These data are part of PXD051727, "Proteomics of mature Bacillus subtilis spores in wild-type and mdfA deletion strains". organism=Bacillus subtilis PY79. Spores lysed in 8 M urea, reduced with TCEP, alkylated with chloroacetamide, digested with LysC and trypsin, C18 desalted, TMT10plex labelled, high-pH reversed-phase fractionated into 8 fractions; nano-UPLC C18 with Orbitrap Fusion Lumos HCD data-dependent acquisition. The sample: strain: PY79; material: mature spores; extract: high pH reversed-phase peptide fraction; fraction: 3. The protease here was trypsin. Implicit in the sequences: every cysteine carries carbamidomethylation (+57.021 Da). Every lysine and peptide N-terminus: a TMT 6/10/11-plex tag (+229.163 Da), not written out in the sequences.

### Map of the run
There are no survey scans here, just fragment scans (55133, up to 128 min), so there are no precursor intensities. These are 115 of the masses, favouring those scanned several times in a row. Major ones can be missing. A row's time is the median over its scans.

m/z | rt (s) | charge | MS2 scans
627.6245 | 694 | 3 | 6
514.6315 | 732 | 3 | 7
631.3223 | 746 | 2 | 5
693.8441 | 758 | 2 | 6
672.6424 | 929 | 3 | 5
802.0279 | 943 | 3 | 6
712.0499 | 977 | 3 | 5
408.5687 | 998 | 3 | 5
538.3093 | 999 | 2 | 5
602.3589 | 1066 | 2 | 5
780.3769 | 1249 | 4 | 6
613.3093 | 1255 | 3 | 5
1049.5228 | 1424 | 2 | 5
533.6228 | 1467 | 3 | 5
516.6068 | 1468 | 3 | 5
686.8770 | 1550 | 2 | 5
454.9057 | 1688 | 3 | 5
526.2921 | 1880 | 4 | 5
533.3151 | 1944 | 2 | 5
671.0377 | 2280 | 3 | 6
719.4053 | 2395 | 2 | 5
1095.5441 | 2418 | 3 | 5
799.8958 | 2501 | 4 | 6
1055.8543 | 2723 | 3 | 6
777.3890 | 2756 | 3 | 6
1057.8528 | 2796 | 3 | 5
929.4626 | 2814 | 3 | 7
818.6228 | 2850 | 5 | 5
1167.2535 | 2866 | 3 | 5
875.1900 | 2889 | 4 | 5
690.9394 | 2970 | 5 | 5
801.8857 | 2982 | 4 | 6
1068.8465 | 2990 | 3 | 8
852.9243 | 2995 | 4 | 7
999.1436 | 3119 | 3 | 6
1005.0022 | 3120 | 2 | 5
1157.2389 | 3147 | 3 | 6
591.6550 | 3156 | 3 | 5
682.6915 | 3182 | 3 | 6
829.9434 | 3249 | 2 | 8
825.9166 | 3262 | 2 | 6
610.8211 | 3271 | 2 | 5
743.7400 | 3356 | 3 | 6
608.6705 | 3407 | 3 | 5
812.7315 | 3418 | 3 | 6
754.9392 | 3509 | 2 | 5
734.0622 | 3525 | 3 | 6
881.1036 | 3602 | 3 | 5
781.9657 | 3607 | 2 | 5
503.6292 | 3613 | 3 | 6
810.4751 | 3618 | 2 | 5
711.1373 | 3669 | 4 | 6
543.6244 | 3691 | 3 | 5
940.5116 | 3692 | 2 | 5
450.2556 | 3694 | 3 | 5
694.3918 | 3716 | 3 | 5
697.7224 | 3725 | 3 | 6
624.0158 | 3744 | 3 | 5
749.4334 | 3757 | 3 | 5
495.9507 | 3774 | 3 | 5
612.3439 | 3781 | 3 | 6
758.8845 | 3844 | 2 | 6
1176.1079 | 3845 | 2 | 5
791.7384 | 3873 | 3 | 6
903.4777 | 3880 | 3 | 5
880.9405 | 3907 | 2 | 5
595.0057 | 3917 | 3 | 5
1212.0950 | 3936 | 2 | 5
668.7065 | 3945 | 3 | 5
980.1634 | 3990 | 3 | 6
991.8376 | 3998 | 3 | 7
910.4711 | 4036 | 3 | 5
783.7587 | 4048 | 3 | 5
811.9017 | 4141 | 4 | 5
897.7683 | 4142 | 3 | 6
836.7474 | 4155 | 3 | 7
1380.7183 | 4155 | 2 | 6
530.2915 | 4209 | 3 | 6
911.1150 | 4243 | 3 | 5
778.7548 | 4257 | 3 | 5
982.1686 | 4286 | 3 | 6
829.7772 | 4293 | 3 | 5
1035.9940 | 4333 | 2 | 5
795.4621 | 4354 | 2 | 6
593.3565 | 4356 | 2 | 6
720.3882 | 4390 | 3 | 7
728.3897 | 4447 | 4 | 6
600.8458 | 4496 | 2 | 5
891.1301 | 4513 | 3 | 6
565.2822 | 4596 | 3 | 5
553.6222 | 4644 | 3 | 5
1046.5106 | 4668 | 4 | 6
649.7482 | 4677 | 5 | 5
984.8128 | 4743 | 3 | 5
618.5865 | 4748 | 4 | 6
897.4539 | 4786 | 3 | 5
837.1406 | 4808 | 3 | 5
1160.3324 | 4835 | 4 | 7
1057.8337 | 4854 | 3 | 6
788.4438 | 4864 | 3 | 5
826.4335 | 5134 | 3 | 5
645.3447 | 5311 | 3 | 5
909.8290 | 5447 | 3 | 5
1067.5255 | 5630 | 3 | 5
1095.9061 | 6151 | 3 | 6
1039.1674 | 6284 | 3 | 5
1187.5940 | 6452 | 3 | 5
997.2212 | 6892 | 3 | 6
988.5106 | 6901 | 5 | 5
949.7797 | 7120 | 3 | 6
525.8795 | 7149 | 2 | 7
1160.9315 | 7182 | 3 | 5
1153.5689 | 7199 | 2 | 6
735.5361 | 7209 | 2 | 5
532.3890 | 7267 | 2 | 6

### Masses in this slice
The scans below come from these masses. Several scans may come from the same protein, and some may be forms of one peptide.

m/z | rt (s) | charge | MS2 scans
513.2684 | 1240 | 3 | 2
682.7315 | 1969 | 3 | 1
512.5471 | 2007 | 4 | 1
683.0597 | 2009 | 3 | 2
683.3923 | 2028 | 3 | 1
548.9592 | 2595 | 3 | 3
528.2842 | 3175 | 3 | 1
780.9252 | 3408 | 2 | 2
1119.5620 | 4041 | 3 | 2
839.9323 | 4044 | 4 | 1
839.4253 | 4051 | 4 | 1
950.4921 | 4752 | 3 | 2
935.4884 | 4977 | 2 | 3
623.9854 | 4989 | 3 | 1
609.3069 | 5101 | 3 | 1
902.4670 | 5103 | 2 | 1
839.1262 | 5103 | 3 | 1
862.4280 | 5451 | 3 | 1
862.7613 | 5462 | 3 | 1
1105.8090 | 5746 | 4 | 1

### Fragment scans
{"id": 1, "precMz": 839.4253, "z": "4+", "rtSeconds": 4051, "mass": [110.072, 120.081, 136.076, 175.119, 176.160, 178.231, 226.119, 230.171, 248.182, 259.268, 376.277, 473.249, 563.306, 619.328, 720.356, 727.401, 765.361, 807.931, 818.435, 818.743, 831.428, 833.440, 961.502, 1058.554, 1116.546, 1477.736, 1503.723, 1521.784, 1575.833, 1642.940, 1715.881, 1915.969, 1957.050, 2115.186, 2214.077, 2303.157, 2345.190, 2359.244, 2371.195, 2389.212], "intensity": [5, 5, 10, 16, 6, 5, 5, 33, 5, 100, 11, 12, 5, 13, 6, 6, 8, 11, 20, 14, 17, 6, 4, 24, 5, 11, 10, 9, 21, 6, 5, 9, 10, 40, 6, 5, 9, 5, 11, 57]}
Possible identities:
* AFDGDKGPNTGGM(+15.99)GAYSPVPQISEETVR 90%
Interpreted peaks:
m/z 230.171: cleaved tag
m/z 1058.554: y9
m/z 1575.833: b12
m/z 175.119: y1
m/z 619.328: y11-NH3^2
m/z 136.076: imm. Y
m/z 720.356: y6
m/z 833.440: y7
m/z 563.306: b3
m/z 1715.881: b14-CH4SO
m/z 120.081: imm. F
m/z 961.502: y8

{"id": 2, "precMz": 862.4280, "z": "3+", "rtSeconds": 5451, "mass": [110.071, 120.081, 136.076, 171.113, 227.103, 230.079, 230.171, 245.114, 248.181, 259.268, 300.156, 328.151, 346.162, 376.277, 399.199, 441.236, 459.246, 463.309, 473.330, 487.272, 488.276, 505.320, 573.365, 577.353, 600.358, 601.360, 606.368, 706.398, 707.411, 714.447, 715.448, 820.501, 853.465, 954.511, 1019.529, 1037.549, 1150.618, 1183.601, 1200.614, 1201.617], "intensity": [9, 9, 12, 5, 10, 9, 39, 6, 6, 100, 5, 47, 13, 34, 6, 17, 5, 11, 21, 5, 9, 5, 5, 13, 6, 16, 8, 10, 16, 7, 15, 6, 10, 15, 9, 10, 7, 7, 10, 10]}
Possible identities:
* YDIPTAEYETFTSFDEAK 60%
* none of these 40%
Interpreted peaks:
m/z 230.171: cleaved tag
m/z 376.277: y1
m/z 136.076: imm. Y
m/z 120.081: imm. F
m/z 1019.529: b7

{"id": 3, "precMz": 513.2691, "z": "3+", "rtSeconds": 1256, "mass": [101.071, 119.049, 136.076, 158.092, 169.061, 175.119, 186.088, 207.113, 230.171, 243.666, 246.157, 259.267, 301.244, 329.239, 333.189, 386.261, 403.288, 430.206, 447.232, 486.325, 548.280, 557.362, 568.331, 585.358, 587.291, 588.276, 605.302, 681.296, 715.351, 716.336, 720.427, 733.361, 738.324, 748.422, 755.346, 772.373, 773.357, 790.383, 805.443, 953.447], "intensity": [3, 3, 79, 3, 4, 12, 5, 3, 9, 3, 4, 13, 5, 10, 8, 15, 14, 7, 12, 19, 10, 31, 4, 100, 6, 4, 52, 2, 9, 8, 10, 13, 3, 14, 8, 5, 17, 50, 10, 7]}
Possible identities:
* VGQAYGQGTNSAR 99%
Interpreted peaks:
m/z 585.358: b4
m/z 136.076: imm. Y
m/z 605.302: y6
m/z 790.383: y8
m/z 557.362: a4
m/z 486.325: a3
m/z 773.357: y8-NH3
m/z 386.261: b2
m/z 748.422: b5
m/z 733.361: y7
m/z 175.119: y1
m/z 447.232: y4
m/z 805.443: b6
m/z 329.239: b1
m/z 548.280: y5
m/z 720.427: a5
m/z 230.171: cleaved tag
m/z 715.351: y7-H2O
m/z 716.336: y7-NH3
m/z 333.189: y3
m/z 953.447: y9
m/z 430.206: y4-NH3
m/z 587.291: y6-H2O
m/z 186.088: internal GQ
m/z 772.373: y8-H2O
m/z 301.244: a1
m/z 568.331: b4-NH3
m/z 588.276: y6-NH3
m/z 246.157: y2
m/z 158.092: y1-NH3
m/z 101.071: imm. Q

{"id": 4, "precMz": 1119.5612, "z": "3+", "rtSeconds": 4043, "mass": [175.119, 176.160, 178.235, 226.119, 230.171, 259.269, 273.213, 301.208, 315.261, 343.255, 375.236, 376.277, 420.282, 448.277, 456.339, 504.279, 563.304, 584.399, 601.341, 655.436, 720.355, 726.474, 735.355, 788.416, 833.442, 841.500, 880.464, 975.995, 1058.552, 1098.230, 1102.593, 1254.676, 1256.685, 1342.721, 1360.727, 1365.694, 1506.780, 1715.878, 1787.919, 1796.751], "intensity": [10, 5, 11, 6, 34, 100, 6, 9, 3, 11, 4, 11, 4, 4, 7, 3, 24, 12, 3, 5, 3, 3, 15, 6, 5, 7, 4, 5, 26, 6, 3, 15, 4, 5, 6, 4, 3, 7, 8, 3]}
Possible identities:
* AFDGDKGPNTGGM(+15.99)GAYSPVPQISEETVR as its M+2 isotope 90%
Interpreted peaks:
m/z 230.171: cleaved tag
m/z 1058.552: y9
m/z 563.304: b3
m/z 735.355: b5
m/z 1254.676: y11
m/z 175.119: y1
m/z 301.208: b1
m/z 1715.878: b14-CH4SO
m/z 1360.727: b9
m/z 273.213: a1
m/z 788.416: b12^2
m/z 833.442: y7
m/z 1342.721: b9-H2O
m/z 420.282: a2
m/z 375.236: y3
m/z 448.277: b2
m/z 504.279: y4
m/z 720.355: y6

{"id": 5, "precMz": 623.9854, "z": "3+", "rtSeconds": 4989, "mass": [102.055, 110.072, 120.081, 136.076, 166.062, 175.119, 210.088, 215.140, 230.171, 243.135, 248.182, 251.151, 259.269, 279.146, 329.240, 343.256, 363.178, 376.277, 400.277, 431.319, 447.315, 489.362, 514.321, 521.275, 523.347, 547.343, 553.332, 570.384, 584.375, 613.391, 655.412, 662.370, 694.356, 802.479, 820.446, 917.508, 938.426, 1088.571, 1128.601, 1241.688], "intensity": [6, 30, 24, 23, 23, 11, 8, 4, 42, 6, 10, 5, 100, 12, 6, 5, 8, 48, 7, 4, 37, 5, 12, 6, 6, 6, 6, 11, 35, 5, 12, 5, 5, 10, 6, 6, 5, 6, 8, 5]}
Possible identities:
* VANVTAFDETFEAAR 90%
Interpreted peaks:
m/z 230.171: cleaved tag
m/z 120.081: imm. F
m/z 514.321: b3
m/z 175.119: y1
m/z 400.277: b2
m/z 329.240: b1
m/z 102.055: imm. E
m/z 613.391: b4
m/z 938.426: y8
m/z 694.356: y6

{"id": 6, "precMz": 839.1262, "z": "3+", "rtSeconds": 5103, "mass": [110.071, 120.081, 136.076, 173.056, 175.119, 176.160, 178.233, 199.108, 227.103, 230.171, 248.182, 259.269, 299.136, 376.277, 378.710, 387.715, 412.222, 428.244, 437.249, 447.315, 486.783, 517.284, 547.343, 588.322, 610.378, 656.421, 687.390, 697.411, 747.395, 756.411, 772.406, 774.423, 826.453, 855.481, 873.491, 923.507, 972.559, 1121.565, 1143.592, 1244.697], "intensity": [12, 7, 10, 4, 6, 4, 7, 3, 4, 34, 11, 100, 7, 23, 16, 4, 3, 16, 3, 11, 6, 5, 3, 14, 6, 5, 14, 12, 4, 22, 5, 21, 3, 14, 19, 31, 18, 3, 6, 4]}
Possible identities:
* DTAAVSVVLASEGYPESYAK 90%
Interpreted peaks:
m/z 230.171: cleaved tag
m/z 923.507: y6
m/z 376.277: y1
m/z 756.411: b6-H2O
m/z 774.423: b6
m/z 873.491: b7
m/z 972.559: b8
m/z 588.322: b4
m/z 855.481: b7-H2O
m/z 687.390: b5
m/z 697.411: y4
m/z 447.315: y2
m/z 136.076: imm. Y
m/z 1143.592: y8
m/z 610.378: y3
m/z 772.406: y12^2
m/z 517.284: b3
m/z 227.103: internal PE
m/z 826.453: y5
m/z 199.108: internal PE-CO

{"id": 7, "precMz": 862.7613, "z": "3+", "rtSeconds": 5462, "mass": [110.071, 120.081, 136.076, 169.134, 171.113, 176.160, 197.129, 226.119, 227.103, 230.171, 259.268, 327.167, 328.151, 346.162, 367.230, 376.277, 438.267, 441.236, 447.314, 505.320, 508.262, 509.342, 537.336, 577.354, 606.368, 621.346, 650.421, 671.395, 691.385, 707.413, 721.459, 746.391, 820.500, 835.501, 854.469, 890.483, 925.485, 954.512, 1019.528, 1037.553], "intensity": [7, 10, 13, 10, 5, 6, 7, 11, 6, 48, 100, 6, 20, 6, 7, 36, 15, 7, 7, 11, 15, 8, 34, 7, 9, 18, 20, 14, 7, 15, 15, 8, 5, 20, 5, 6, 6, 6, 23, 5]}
Possible identities:
* YDIPTAEYETFTSFDEAK as its M+1 isotope 90%
Interpreted peaks:
m/z 230.171: cleaved tag
m/z 376.277: y1
m/z 1019.528: b7
m/z 621.346: b3
m/z 508.262: b2
m/z 136.076: imm. Y
m/z 120.081: imm. F
m/z 691.385: y4
m/z 447.314: y2
m/z 925.485: y6
m/z 890.483: b6

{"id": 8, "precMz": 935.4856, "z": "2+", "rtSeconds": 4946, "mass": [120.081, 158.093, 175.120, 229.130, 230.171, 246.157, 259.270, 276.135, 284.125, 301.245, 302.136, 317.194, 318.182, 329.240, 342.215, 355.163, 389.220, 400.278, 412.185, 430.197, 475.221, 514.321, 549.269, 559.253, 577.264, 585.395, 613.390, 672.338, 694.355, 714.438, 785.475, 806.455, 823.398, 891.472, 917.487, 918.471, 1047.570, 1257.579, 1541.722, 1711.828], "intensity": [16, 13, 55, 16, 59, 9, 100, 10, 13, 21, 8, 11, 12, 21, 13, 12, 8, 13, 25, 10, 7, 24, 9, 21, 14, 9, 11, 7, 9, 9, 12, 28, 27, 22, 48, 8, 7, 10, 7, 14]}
Same neutral mass as scan 5, at another charge. Shared peaks include that scan's b1, b2, b3, b4, y1 and y6.
Possible identities:
* VANVTAFDETFEAAR 99%
Interpreted peaks:
m/z 230.171: cleaved tag
m/z 175.120: y1
m/z 823.398: y7
m/z 514.321: b3
m/z 301.245: a1
m/z 329.240: b1
m/z 120.081: imm. F
m/z 229.130: y2-NH3
m/z 158.093: y1-NH3
m/z 400.278: b2
m/z 785.475: b6
m/z 613.390: b4
m/z 317.194: y3
m/z 1257.579: y11
m/z 714.438: b5
m/z 246.157: y2
m/z 694.355: y6
m/z 585.395: a4
m/z 1541.722: y14
m/z 1047.570: b8

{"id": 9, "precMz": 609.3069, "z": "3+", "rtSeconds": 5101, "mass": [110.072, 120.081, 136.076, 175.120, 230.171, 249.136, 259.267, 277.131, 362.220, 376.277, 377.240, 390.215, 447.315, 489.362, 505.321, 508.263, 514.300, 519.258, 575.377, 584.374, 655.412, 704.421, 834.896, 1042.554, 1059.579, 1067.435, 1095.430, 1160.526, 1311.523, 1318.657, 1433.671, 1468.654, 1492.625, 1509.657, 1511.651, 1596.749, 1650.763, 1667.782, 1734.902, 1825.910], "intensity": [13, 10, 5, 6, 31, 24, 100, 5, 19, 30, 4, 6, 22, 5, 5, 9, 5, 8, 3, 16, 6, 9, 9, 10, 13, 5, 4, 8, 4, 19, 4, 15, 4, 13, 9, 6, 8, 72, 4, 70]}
Possible identities:
* YDFECEILEK with a sodium ion in place of a proton (+21.982 Da) (unlocalised) 90%
Interpreted peaks:
m/z 1825.910: precursor
m/z 230.171: cleaved tag
m/z 376.277: y1
m/z 1318.657: y8
m/z 1042.554: y6
m/z 120.081: imm. F
m/z 508.263: b2
m/z 136.076: imm. Y
m/z 505.321: y2
m/z 1067.435: a6
m/z 1095.430: b6

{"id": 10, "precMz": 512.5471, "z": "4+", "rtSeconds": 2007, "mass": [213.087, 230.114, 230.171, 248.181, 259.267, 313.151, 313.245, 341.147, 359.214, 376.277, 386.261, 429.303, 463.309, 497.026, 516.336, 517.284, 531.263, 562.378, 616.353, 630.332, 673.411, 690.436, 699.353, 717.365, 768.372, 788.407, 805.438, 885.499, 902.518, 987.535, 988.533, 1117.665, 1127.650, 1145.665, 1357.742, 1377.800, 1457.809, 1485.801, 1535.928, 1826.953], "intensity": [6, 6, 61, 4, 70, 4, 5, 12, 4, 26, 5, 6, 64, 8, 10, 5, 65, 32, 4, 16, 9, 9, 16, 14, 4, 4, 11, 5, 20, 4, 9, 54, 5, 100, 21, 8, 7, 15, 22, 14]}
Possible identities:
* EGDVSAKPN(+0.98)QVSK 95%
Interpreted peaks:
m/z 1145.665: b7
m/z 531.263: b3
m/z 463.309: y2
m/z 230.171: cleaved tag
m/z 1117.665: a7
m/z 562.378: y3
m/z 376.277: y1
m/z 1357.742: b9
m/z 902.518: y6
m/z 630.332: b4
m/z 699.353: b5-H2O
m/z 1485.801: b10
m/z 717.365: b5
m/z 341.147: internal PN(+0.98)Q
m/z 516.336: internal SAK
m/z 673.411: y4-NH3
m/z 690.436: y4
m/z 1457.809: a10
m/z 213.087: internal PN(+0.98)
m/z 429.303: internal AK
m/z 885.499: y6-NH3
m/z 1127.650: b7-H2O
m/z 788.407: b6
m/z 359.214: b1

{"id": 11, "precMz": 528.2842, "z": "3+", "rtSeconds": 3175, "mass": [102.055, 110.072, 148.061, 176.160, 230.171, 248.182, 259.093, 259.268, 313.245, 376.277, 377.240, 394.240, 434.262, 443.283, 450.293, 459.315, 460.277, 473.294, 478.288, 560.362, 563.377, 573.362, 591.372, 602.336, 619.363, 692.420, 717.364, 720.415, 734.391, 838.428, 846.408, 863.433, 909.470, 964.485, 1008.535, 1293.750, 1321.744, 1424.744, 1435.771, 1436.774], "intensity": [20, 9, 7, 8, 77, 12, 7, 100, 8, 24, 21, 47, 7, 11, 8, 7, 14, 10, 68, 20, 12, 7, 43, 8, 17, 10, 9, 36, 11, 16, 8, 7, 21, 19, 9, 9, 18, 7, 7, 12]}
Possible identities:
* FTLEEDKNE 99%
Interpreted peaks:
m/z 230.171: cleaved tag
m/z 478.288: b2
m/z 591.372: b3
m/z 720.415: b4
m/z 377.240: b1
m/z 102.055: imm. E
m/z 964.485: b6
m/z 1321.744: b7
m/z 619.363: y3
m/z 460.277: b2-H2O
m/z 563.377: a3
m/z 734.391: y4
m/z 473.294: internal DK
m/z 692.420: a4
m/z 1293.750: a7
m/z 717.364: y4-NH3
m/z 450.293: a2
m/z 602.336: y3-NH3
m/z 846.408: y5-NH3
m/z 863.433: y5
m/z 259.093: internal EE
m/z 148.061: y1
m/z 573.362: b3-H2O

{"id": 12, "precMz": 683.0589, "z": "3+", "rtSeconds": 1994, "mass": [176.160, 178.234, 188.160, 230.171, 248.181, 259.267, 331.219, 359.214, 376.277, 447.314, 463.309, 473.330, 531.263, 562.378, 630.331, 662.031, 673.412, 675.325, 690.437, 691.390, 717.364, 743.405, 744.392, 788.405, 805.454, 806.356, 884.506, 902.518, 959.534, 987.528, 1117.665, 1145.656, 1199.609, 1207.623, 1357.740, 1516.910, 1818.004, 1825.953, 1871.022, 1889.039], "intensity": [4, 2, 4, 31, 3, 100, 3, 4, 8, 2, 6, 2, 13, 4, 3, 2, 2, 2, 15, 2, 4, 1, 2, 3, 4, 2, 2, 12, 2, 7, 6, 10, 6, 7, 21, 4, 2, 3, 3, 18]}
Same neutral mass as scan 10, in a different charge state and at about the same time. Shared peaks include that scan's b6, b7, b9, y1, y2, y3, y4 and y6.
Possible identities:
* EGDVSAKPN(+0.98)QVSK 99%
Interpreted peaks:
m/z 230.171: cleaved tag
m/z 1357.740: b9
m/z 690.437: y4
m/z 531.263: b3
m/z 902.518: y6
m/z 1145.656: b7
m/z 376.277: y1
m/z 463.309: y2
m/z 1117.665: a7
m/z 1516.910: y10
m/z 717.364: b5
m/z 562.378: y3
m/z 359.214: b1
m/z 331.219: a1
m/z 788.405: b6
m/z 630.331: b4
m/z 673.412: y4-NH3
m/z 884.506: y6-H2O
m/z 743.405: b10^2

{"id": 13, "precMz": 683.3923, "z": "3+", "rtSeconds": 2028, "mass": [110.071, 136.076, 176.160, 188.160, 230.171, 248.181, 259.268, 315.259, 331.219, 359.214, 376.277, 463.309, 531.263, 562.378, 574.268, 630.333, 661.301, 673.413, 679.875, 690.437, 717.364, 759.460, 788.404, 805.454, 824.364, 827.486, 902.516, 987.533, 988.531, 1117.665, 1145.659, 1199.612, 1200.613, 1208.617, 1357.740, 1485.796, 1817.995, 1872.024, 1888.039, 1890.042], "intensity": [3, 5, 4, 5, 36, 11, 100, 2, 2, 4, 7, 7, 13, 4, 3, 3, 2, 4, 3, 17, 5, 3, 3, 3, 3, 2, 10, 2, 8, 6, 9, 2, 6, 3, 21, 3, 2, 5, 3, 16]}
Possible identities:
* EGDVSAKPN(+0.98)QVSK as its M+1 isotope 90%
Interpreted peaks:
m/z 230.171: cleaved tag
m/z 1357.740: b9
m/z 690.437: y4
m/z 531.263: b3
m/z 902.516: y6
m/z 1145.659: b7
m/z 376.277: y1
m/z 463.309: y2
m/z 1117.665: a7
m/z 717.364: b5
m/z 359.214: b1
m/z 562.378: y3
m/z 673.413: y4-NH3
m/z 788.404: b6
m/z 1485.796: b10
m/z 630.333: b4
m/z 331.219: a1

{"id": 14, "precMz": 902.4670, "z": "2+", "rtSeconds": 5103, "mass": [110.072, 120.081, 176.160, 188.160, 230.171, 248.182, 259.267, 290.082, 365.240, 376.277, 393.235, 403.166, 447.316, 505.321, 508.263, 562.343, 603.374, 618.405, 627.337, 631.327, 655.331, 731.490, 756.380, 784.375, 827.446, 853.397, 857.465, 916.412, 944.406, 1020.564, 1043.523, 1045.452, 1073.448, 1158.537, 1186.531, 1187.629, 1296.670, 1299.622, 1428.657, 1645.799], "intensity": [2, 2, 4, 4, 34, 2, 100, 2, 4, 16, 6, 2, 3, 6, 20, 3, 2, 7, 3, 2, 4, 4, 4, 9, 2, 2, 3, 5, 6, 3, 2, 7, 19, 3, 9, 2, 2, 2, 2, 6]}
Against scan 9, this peptide measures about 21.98 Da lighter. Recurring here: that scan's b2, y1 and y2. Moved by the same mass: scan 9's b6 to 1073.448, y6 to 1020.564, y8 to 1296.670.
Possible identities:
* YDFECEILEK 99%
Interpreted peaks:
m/z 230.171: cleaved tag
m/z 508.263: b2
m/z 1073.448: b6
m/z 376.277: y1
m/z 784.375: b4
m/z 1186.531: b7
m/z 618.405: y3
m/z 1045.452: a6
m/z 393.235: b1
m/z 944.406: b5
m/z 505.321: y2
m/z 916.412: a5
m/z 365.240: a1
m/z 655.331: b3
m/z 756.380: a4
m/z 731.490: y4
m/z 1020.564: y6
m/z 627.337: a3
m/z 1158.537: a7
m/z 1296.670: y8
m/z 120.081: imm. F
m/z 1299.622: b8
m/z 1428.657: b9
m/z 403.166: internal CEI

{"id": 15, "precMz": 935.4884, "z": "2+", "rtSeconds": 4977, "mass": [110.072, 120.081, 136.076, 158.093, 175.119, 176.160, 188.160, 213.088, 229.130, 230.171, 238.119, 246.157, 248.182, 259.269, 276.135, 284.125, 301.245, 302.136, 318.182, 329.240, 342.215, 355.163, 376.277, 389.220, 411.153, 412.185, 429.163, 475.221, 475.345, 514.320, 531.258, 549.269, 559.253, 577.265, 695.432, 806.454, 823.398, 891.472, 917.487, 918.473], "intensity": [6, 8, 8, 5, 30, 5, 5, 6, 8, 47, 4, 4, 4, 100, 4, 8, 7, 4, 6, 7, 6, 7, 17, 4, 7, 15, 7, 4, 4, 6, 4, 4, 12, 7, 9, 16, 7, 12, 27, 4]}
Same precursor as scan 8. Recurring here: scan 8's b1, b3, y1, y2 and y7.
Possible identities:
* VANVTAFDETFEAAR 90%
Interpreted peaks:
m/z 230.171: cleaved tag
m/z 175.119: y1
m/z 120.081: imm. F
m/z 229.130: y2-NH3
m/z 823.398: y7
m/z 301.245: a1
m/z 329.240: b1
m/z 514.320: b3
m/z 158.093: y1-NH3
m/z 246.157: y2

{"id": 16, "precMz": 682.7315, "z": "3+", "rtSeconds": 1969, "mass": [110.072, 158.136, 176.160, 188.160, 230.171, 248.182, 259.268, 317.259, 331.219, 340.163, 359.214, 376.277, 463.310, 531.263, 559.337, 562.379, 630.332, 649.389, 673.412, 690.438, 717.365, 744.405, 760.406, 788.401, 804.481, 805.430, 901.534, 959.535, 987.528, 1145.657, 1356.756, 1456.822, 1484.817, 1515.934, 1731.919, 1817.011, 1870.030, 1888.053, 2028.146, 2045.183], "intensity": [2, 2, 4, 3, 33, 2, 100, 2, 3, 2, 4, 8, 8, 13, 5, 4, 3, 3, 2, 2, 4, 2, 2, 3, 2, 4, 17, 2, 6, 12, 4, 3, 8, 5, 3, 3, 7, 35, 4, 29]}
Compared with scan 12, this peptide measures about 0.98 Da lighter. Shared peaks include that scan's b4, b5, b6, b7, y1, y2, y3 and y4. Shifted by that mass: scan 12's b9 to 1356.756, y6 to 901.534, y10 to 1515.934.
Possible identities:
* EGDVSAKPNQVSK 99%
Interpreted peaks:
m/z 230.171: cleaved tag
m/z 901.534: y6
m/z 531.263: b3
m/z 1145.657: b7
m/z 1484.817: b10
m/z 376.277: y1
m/z 463.310: y2
m/z 1515.934: y10
m/z 1356.756: b9
m/z 359.214: b1
m/z 717.365: b5
m/z 562.379: y3
m/z 788.401: b6
m/z 331.219: a1
m/z 1456.822: a10
m/z 630.332: b4
m/z 690.438: y4
m/z 804.481: y5
m/z 340.163: internal PNQ
m/z 760.406: a6
m/z 673.412: y4-NH3

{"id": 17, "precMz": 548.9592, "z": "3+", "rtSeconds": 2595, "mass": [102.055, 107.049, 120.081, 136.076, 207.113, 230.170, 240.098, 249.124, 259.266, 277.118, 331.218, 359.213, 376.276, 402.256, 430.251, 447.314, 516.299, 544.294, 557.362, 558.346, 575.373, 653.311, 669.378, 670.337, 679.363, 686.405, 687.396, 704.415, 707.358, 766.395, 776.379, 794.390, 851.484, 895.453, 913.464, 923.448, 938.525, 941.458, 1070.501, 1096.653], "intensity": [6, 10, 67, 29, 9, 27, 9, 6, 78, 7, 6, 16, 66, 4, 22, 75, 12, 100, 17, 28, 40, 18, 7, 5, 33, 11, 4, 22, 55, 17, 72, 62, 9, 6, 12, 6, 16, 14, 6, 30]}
Possible identities:
* EANYSFEQAK 99%
Interpreted peaks:
m/z 544.294: b3
m/z 447.314: y2
m/z 776.379: b5-H2O
m/z 120.081: imm. F
m/z 376.276: y1
m/z 794.390: b5
m/z 707.358: b4
m/z 575.373: y3
m/z 679.363: a4
m/z 136.076: imm. Y
m/z 558.346: y3-NH3
m/z 230.170: cleaved tag
m/z 704.415: y4
m/z 430.251: b2
m/z 766.395: a5
m/z 557.362: y3-H2O
m/z 359.213: b1
m/z 938.525: y6
m/z 941.458: b6
m/z 913.464: a6
m/z 516.299: a3
m/z 686.405: y4-H2O
m/z 851.484: y5
m/z 277.118: internal FE
m/z 1070.501: b7
m/z 923.448: b6-H2O
m/z 102.055: imm. E
m/z 249.124: internal FE-CO
m/z 331.218: a1
m/z 402.256: a2

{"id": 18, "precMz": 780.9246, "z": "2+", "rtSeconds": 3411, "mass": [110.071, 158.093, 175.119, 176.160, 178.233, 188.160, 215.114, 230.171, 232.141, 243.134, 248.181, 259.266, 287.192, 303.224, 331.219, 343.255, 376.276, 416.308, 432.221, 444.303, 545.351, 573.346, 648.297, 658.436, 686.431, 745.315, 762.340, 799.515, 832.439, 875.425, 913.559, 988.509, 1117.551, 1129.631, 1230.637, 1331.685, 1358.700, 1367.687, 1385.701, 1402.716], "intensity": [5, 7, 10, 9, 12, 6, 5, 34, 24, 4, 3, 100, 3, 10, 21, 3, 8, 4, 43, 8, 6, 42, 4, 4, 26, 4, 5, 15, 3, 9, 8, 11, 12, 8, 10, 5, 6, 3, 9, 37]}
Possible identities:
* TIEILNTDAEGR 99%
Interpreted peaks:
m/z 432.221: y4
m/z 573.346: b3
m/z 230.171: cleaved tag
m/z 686.431: b4
m/z 232.141: y2
m/z 331.219: b1
m/z 799.515: b5
m/z 1117.551: y10
m/z 988.509: y9
m/z 1230.637: y11
m/z 303.224: a1
m/z 175.119: y1
m/z 875.425: y8
m/z 1129.631: b8
m/z 444.303: b2
m/z 913.559: b6
m/z 158.093: y1-NH3
m/z 545.351: a3
m/z 762.340: y7
m/z 215.114: y2-NH3
m/z 243.134: internal IE
m/z 658.436: a4
m/z 416.308: a2
m/z 745.315: y7-NH3
m/z 648.297: y6

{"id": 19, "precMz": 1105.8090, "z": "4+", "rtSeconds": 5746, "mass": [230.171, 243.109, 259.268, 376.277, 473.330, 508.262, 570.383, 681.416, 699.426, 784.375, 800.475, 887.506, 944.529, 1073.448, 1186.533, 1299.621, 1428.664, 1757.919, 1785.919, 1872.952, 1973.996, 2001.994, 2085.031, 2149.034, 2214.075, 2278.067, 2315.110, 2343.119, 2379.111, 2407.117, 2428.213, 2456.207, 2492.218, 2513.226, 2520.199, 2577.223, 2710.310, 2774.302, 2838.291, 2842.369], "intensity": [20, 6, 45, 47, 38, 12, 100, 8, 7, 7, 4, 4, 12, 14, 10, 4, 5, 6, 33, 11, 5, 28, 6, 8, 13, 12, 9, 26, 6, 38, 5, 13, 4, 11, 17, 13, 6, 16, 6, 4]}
Compared with scan 14, this peptide measures about 2616.29 Da heavier. Shared peaks include scan 14's b2, b4, b6, b7, b8, b9 and y1.
Possible identities:
* YDFECEILEKSEM(+15.99)EELGM(+15.99)GGILAVNQGSTEPPK 90%
Interpreted peaks:
m/z 570.383: y3
m/z 376.277: y1
m/z 473.330: y2
m/z 2407.117: b15
m/z 1785.919: b10
m/z 2001.994: b12
m/z 2343.119: b15-CH4SO
m/z 230.171: cleaved tag
m/z 2520.199: b16
m/z 2774.302: b20-CH4SO
m/z 1073.448: b6
m/z 2577.223: b17
m/z 2456.207: b16-CH4SO
m/z 2214.075: b14-CH4SO
m/z 944.529: y7
m/z 508.262: b2
m/z 2278.067: b14
m/z 1872.952: b11
m/z 2513.226: b17-CH4SO
m/z 1186.533: b7
m/z 681.416: y4-H2O
m/z 2149.034: b13
m/z 784.375: b4
m/z 699.426: y4
m/z 2838.291: b20
m/z 2085.031: b13-CH4SO
m/z 243.109: internal NQ
m/z 1757.919: a10
m/z 2379.111: a15
m/z 1973.996: a12
m/z 1428.664: b9
m/z 2492.218: a16
m/z 800.475: y5
m/z 1299.621: b8
m/z 887.506: y6

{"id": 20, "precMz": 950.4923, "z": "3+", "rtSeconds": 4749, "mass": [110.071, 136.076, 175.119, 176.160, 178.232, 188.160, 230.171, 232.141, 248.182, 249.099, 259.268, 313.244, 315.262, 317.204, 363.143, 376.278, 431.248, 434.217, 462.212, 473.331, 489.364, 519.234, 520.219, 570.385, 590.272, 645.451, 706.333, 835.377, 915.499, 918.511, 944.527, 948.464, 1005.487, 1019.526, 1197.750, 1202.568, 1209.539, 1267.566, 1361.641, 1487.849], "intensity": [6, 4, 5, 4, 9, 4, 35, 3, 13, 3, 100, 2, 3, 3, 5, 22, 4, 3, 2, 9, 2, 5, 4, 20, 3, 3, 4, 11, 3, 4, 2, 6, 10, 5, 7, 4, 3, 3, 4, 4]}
Possible identities:
* SEMEELGM(+15.99)GGILAVNQGSTEPPK as its M+1 isotope 85%
* none of these 15%
Interpreted peaks:
m/z 230.171: cleaved tag
m/z 376.278: y1
m/z 570.385: y3
m/z 835.377: b5
m/z 1005.487: b7
m/z 473.331: y2
m/z 948.464: b6
m/z 706.333: b4
m/z 1202.568: b10-CH4SO
m/z 1361.641: b11-H2O
m/z 317.204: b1
m/z 1209.539: b9
m/z 944.527: y7

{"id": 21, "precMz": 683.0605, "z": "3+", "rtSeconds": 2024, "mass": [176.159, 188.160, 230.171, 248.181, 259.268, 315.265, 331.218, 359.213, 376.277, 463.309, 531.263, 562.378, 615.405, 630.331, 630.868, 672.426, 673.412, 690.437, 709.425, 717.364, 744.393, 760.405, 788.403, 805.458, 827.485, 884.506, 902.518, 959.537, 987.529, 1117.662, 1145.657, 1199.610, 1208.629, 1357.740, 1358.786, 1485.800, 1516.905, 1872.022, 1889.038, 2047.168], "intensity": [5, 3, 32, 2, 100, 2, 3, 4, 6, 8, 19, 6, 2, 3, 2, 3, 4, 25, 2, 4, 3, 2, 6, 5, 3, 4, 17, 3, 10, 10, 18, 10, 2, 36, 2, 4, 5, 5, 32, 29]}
The same neutral mass as scan 10, at another charge and at about the same time. Shared peaks include scan 10's b7, b9, b10, y1, y2, y3, y4 and y6.
Possible identities:
* EGDVSAKPN(+0.98)QVSK 99%
Interpreted peaks:
m/z 1357.740: b9
m/z 230.171: cleaved tag
m/z 2047.168: precursor
m/z 690.437: y4
m/z 531.263: b3
m/z 1145.657: b7
m/z 902.518: y6
m/z 1117.662: a7
m/z 463.309: y2
m/z 562.378: y3
m/z 376.277: y1
m/z 788.403: b6
m/z 805.458: y5
m/z 1516.905: y10
m/z 717.364: b5
m/z 1485.800: b10
m/z 359.213: b1
m/z 673.412: y4-NH3
m/z 884.506: y6-H2O
m/z 630.331: b4
m/z 331.218: a1
m/z 672.426: y4-H2O
m/z 709.425: y9^2
m/z 760.405: a6
m/z 615.405: internal VSAK

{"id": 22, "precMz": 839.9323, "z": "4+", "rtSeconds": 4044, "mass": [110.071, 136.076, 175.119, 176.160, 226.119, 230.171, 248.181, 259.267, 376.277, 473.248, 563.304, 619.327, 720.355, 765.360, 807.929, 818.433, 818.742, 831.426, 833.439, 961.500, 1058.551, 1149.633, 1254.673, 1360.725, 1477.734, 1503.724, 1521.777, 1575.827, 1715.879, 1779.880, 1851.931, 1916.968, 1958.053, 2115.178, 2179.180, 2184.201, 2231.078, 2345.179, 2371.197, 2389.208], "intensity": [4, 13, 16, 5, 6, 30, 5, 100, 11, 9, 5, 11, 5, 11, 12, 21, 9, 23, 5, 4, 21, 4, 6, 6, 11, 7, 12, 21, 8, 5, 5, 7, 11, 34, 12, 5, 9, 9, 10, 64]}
Possible identities:
* AFDGDKGPNTGGM(+15.99)GAYSPVPQISEETVR as its M+2 isotope 85%
* none of these 15%
Interpreted peaks:
m/z 230.171: cleaved tag
m/z 1058.551: y9
m/z 1575.827: b12
m/z 175.119: y1
m/z 136.076: imm. Y
m/z 619.327: y11-NH3^2
m/z 1715.879: b14-CH4SO
m/z 1360.725: b9
m/z 1254.673: y11
m/z 833.439: y7
m/z 563.304: b3
m/z 720.355: y6
m/z 1779.880: b14
m/z 1149.633: b7
m/z 961.500: y8

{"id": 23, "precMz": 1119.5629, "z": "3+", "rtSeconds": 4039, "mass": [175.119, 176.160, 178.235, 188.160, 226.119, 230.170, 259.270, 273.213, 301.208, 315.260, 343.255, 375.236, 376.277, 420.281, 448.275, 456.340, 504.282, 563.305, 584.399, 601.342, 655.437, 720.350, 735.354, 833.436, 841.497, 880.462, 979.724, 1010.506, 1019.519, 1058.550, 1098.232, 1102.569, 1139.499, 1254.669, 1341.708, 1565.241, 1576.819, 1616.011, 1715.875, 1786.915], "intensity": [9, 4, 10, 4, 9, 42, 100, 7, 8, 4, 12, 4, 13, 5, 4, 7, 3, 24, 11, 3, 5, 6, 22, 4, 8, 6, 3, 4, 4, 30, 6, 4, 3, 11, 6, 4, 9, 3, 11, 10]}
Possible identities:
* AFDGDKGPNTGGM(+15.99)GAYSPVPQISEETVR as its M+2 isotope 80%
* AFDGDKGPN(+0.98)TGGM(+15.99)GAYSPVPQISEETVR as its M+1 isotope 10%
The 1 Da shift has two readings: isotope or deamidation.
Interpreted peaks under the best match:
m/z 230.170: cleaved tag
m/z 1058.550: y9
m/z 563.305: b3
m/z 735.354: b5
m/z 1715.875: b14-CH4SO
m/z 1254.669: y11
m/z 1786.915: b15-CH4SO
m/z 175.119: y1
m/z 301.208: b1
m/z 273.213: a1
m/z 720.350: y6
m/z 1341.708: y12
m/z 420.281: a2
m/z 833.436: y7
m/z 375.236: y3
m/z 448.275: b2
m/z 504.282: y4

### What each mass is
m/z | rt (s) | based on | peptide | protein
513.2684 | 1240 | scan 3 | VGQAYGQGTNSAR | pepA
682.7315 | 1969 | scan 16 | EGDVSAKPNQVSK | pepA
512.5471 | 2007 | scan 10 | EGDVSAKPN(+0.98)QVSK | pepA
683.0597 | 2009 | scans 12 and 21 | EGDVSAKPN(+0.98)QVSK | pepA
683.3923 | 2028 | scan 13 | EGDVSAKPN(+0.98)QVSK as its M+1 isotope | pepA
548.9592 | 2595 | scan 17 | EANYSFEQAK | pepA
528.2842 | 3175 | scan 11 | FTLEEDKNE | pepA
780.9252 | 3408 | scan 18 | TIEILNTDAEGR | pepA
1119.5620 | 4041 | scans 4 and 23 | AFDGDKGPNTGGM(+15.99)GAYSPVPQISEETVR as its M+2 isotope | purD
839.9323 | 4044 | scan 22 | AFDGDKGPNTGGM(+15.99)GAYSPVPQISEETVR as its M+2 isotope | purD
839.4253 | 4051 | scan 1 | AFDGDKGPNTGGM(+15.99)GAYSPVPQISEETVR | purD
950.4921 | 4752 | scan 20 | SEMEELGM(+15.99)GGILAVNQGSTEPPK as its M+1 isotope | pepA
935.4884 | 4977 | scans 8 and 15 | VANVTAFDETFEAAR | purD
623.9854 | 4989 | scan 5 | VANVTAFDETFEAAR | purD
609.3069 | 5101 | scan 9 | YDFECEILEK, carrying a sodium ion in place of a proton (+21.982 Da) at an undetermined site | pepA
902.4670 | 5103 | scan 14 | YDFECEILEK | pepA
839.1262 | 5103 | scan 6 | DTAAVSVVLASEGYPESYAK | purD
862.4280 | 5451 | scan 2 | YDIPTAEYETFTSFDEAK (uncertain) | purD, if the peptide is right
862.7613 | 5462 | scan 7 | YDIPTAEYETFTSFDEAK as its M+1 isotope | purD
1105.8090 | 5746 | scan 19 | YDFECEILEKSEM(+15.99)EELGM(+15.99)GGILAVNQGSTEPPK | pepA

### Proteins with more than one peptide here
- Scans 1, 4, 5, 6, 7, 8, 15, 22 and 23: 4 peptides of Phosphoribosylamine--glycine ligase (purD, P12039). These scans cover residues 113-130, 216-243, 323-342 and 377-391 of its 422 residues. Scan 2 may belong here too.
- Scans 3, 9, 10, 11, 12, 13, 14, 16, 17, 18, 19, 20 and 21: 8 peptides of Probable cytosol aminopeptidase (pepA, O32106). These scans cover residues 45-57, 77-86, 170-182, 208-240, 336-347 and 492-500 of its 500 residues.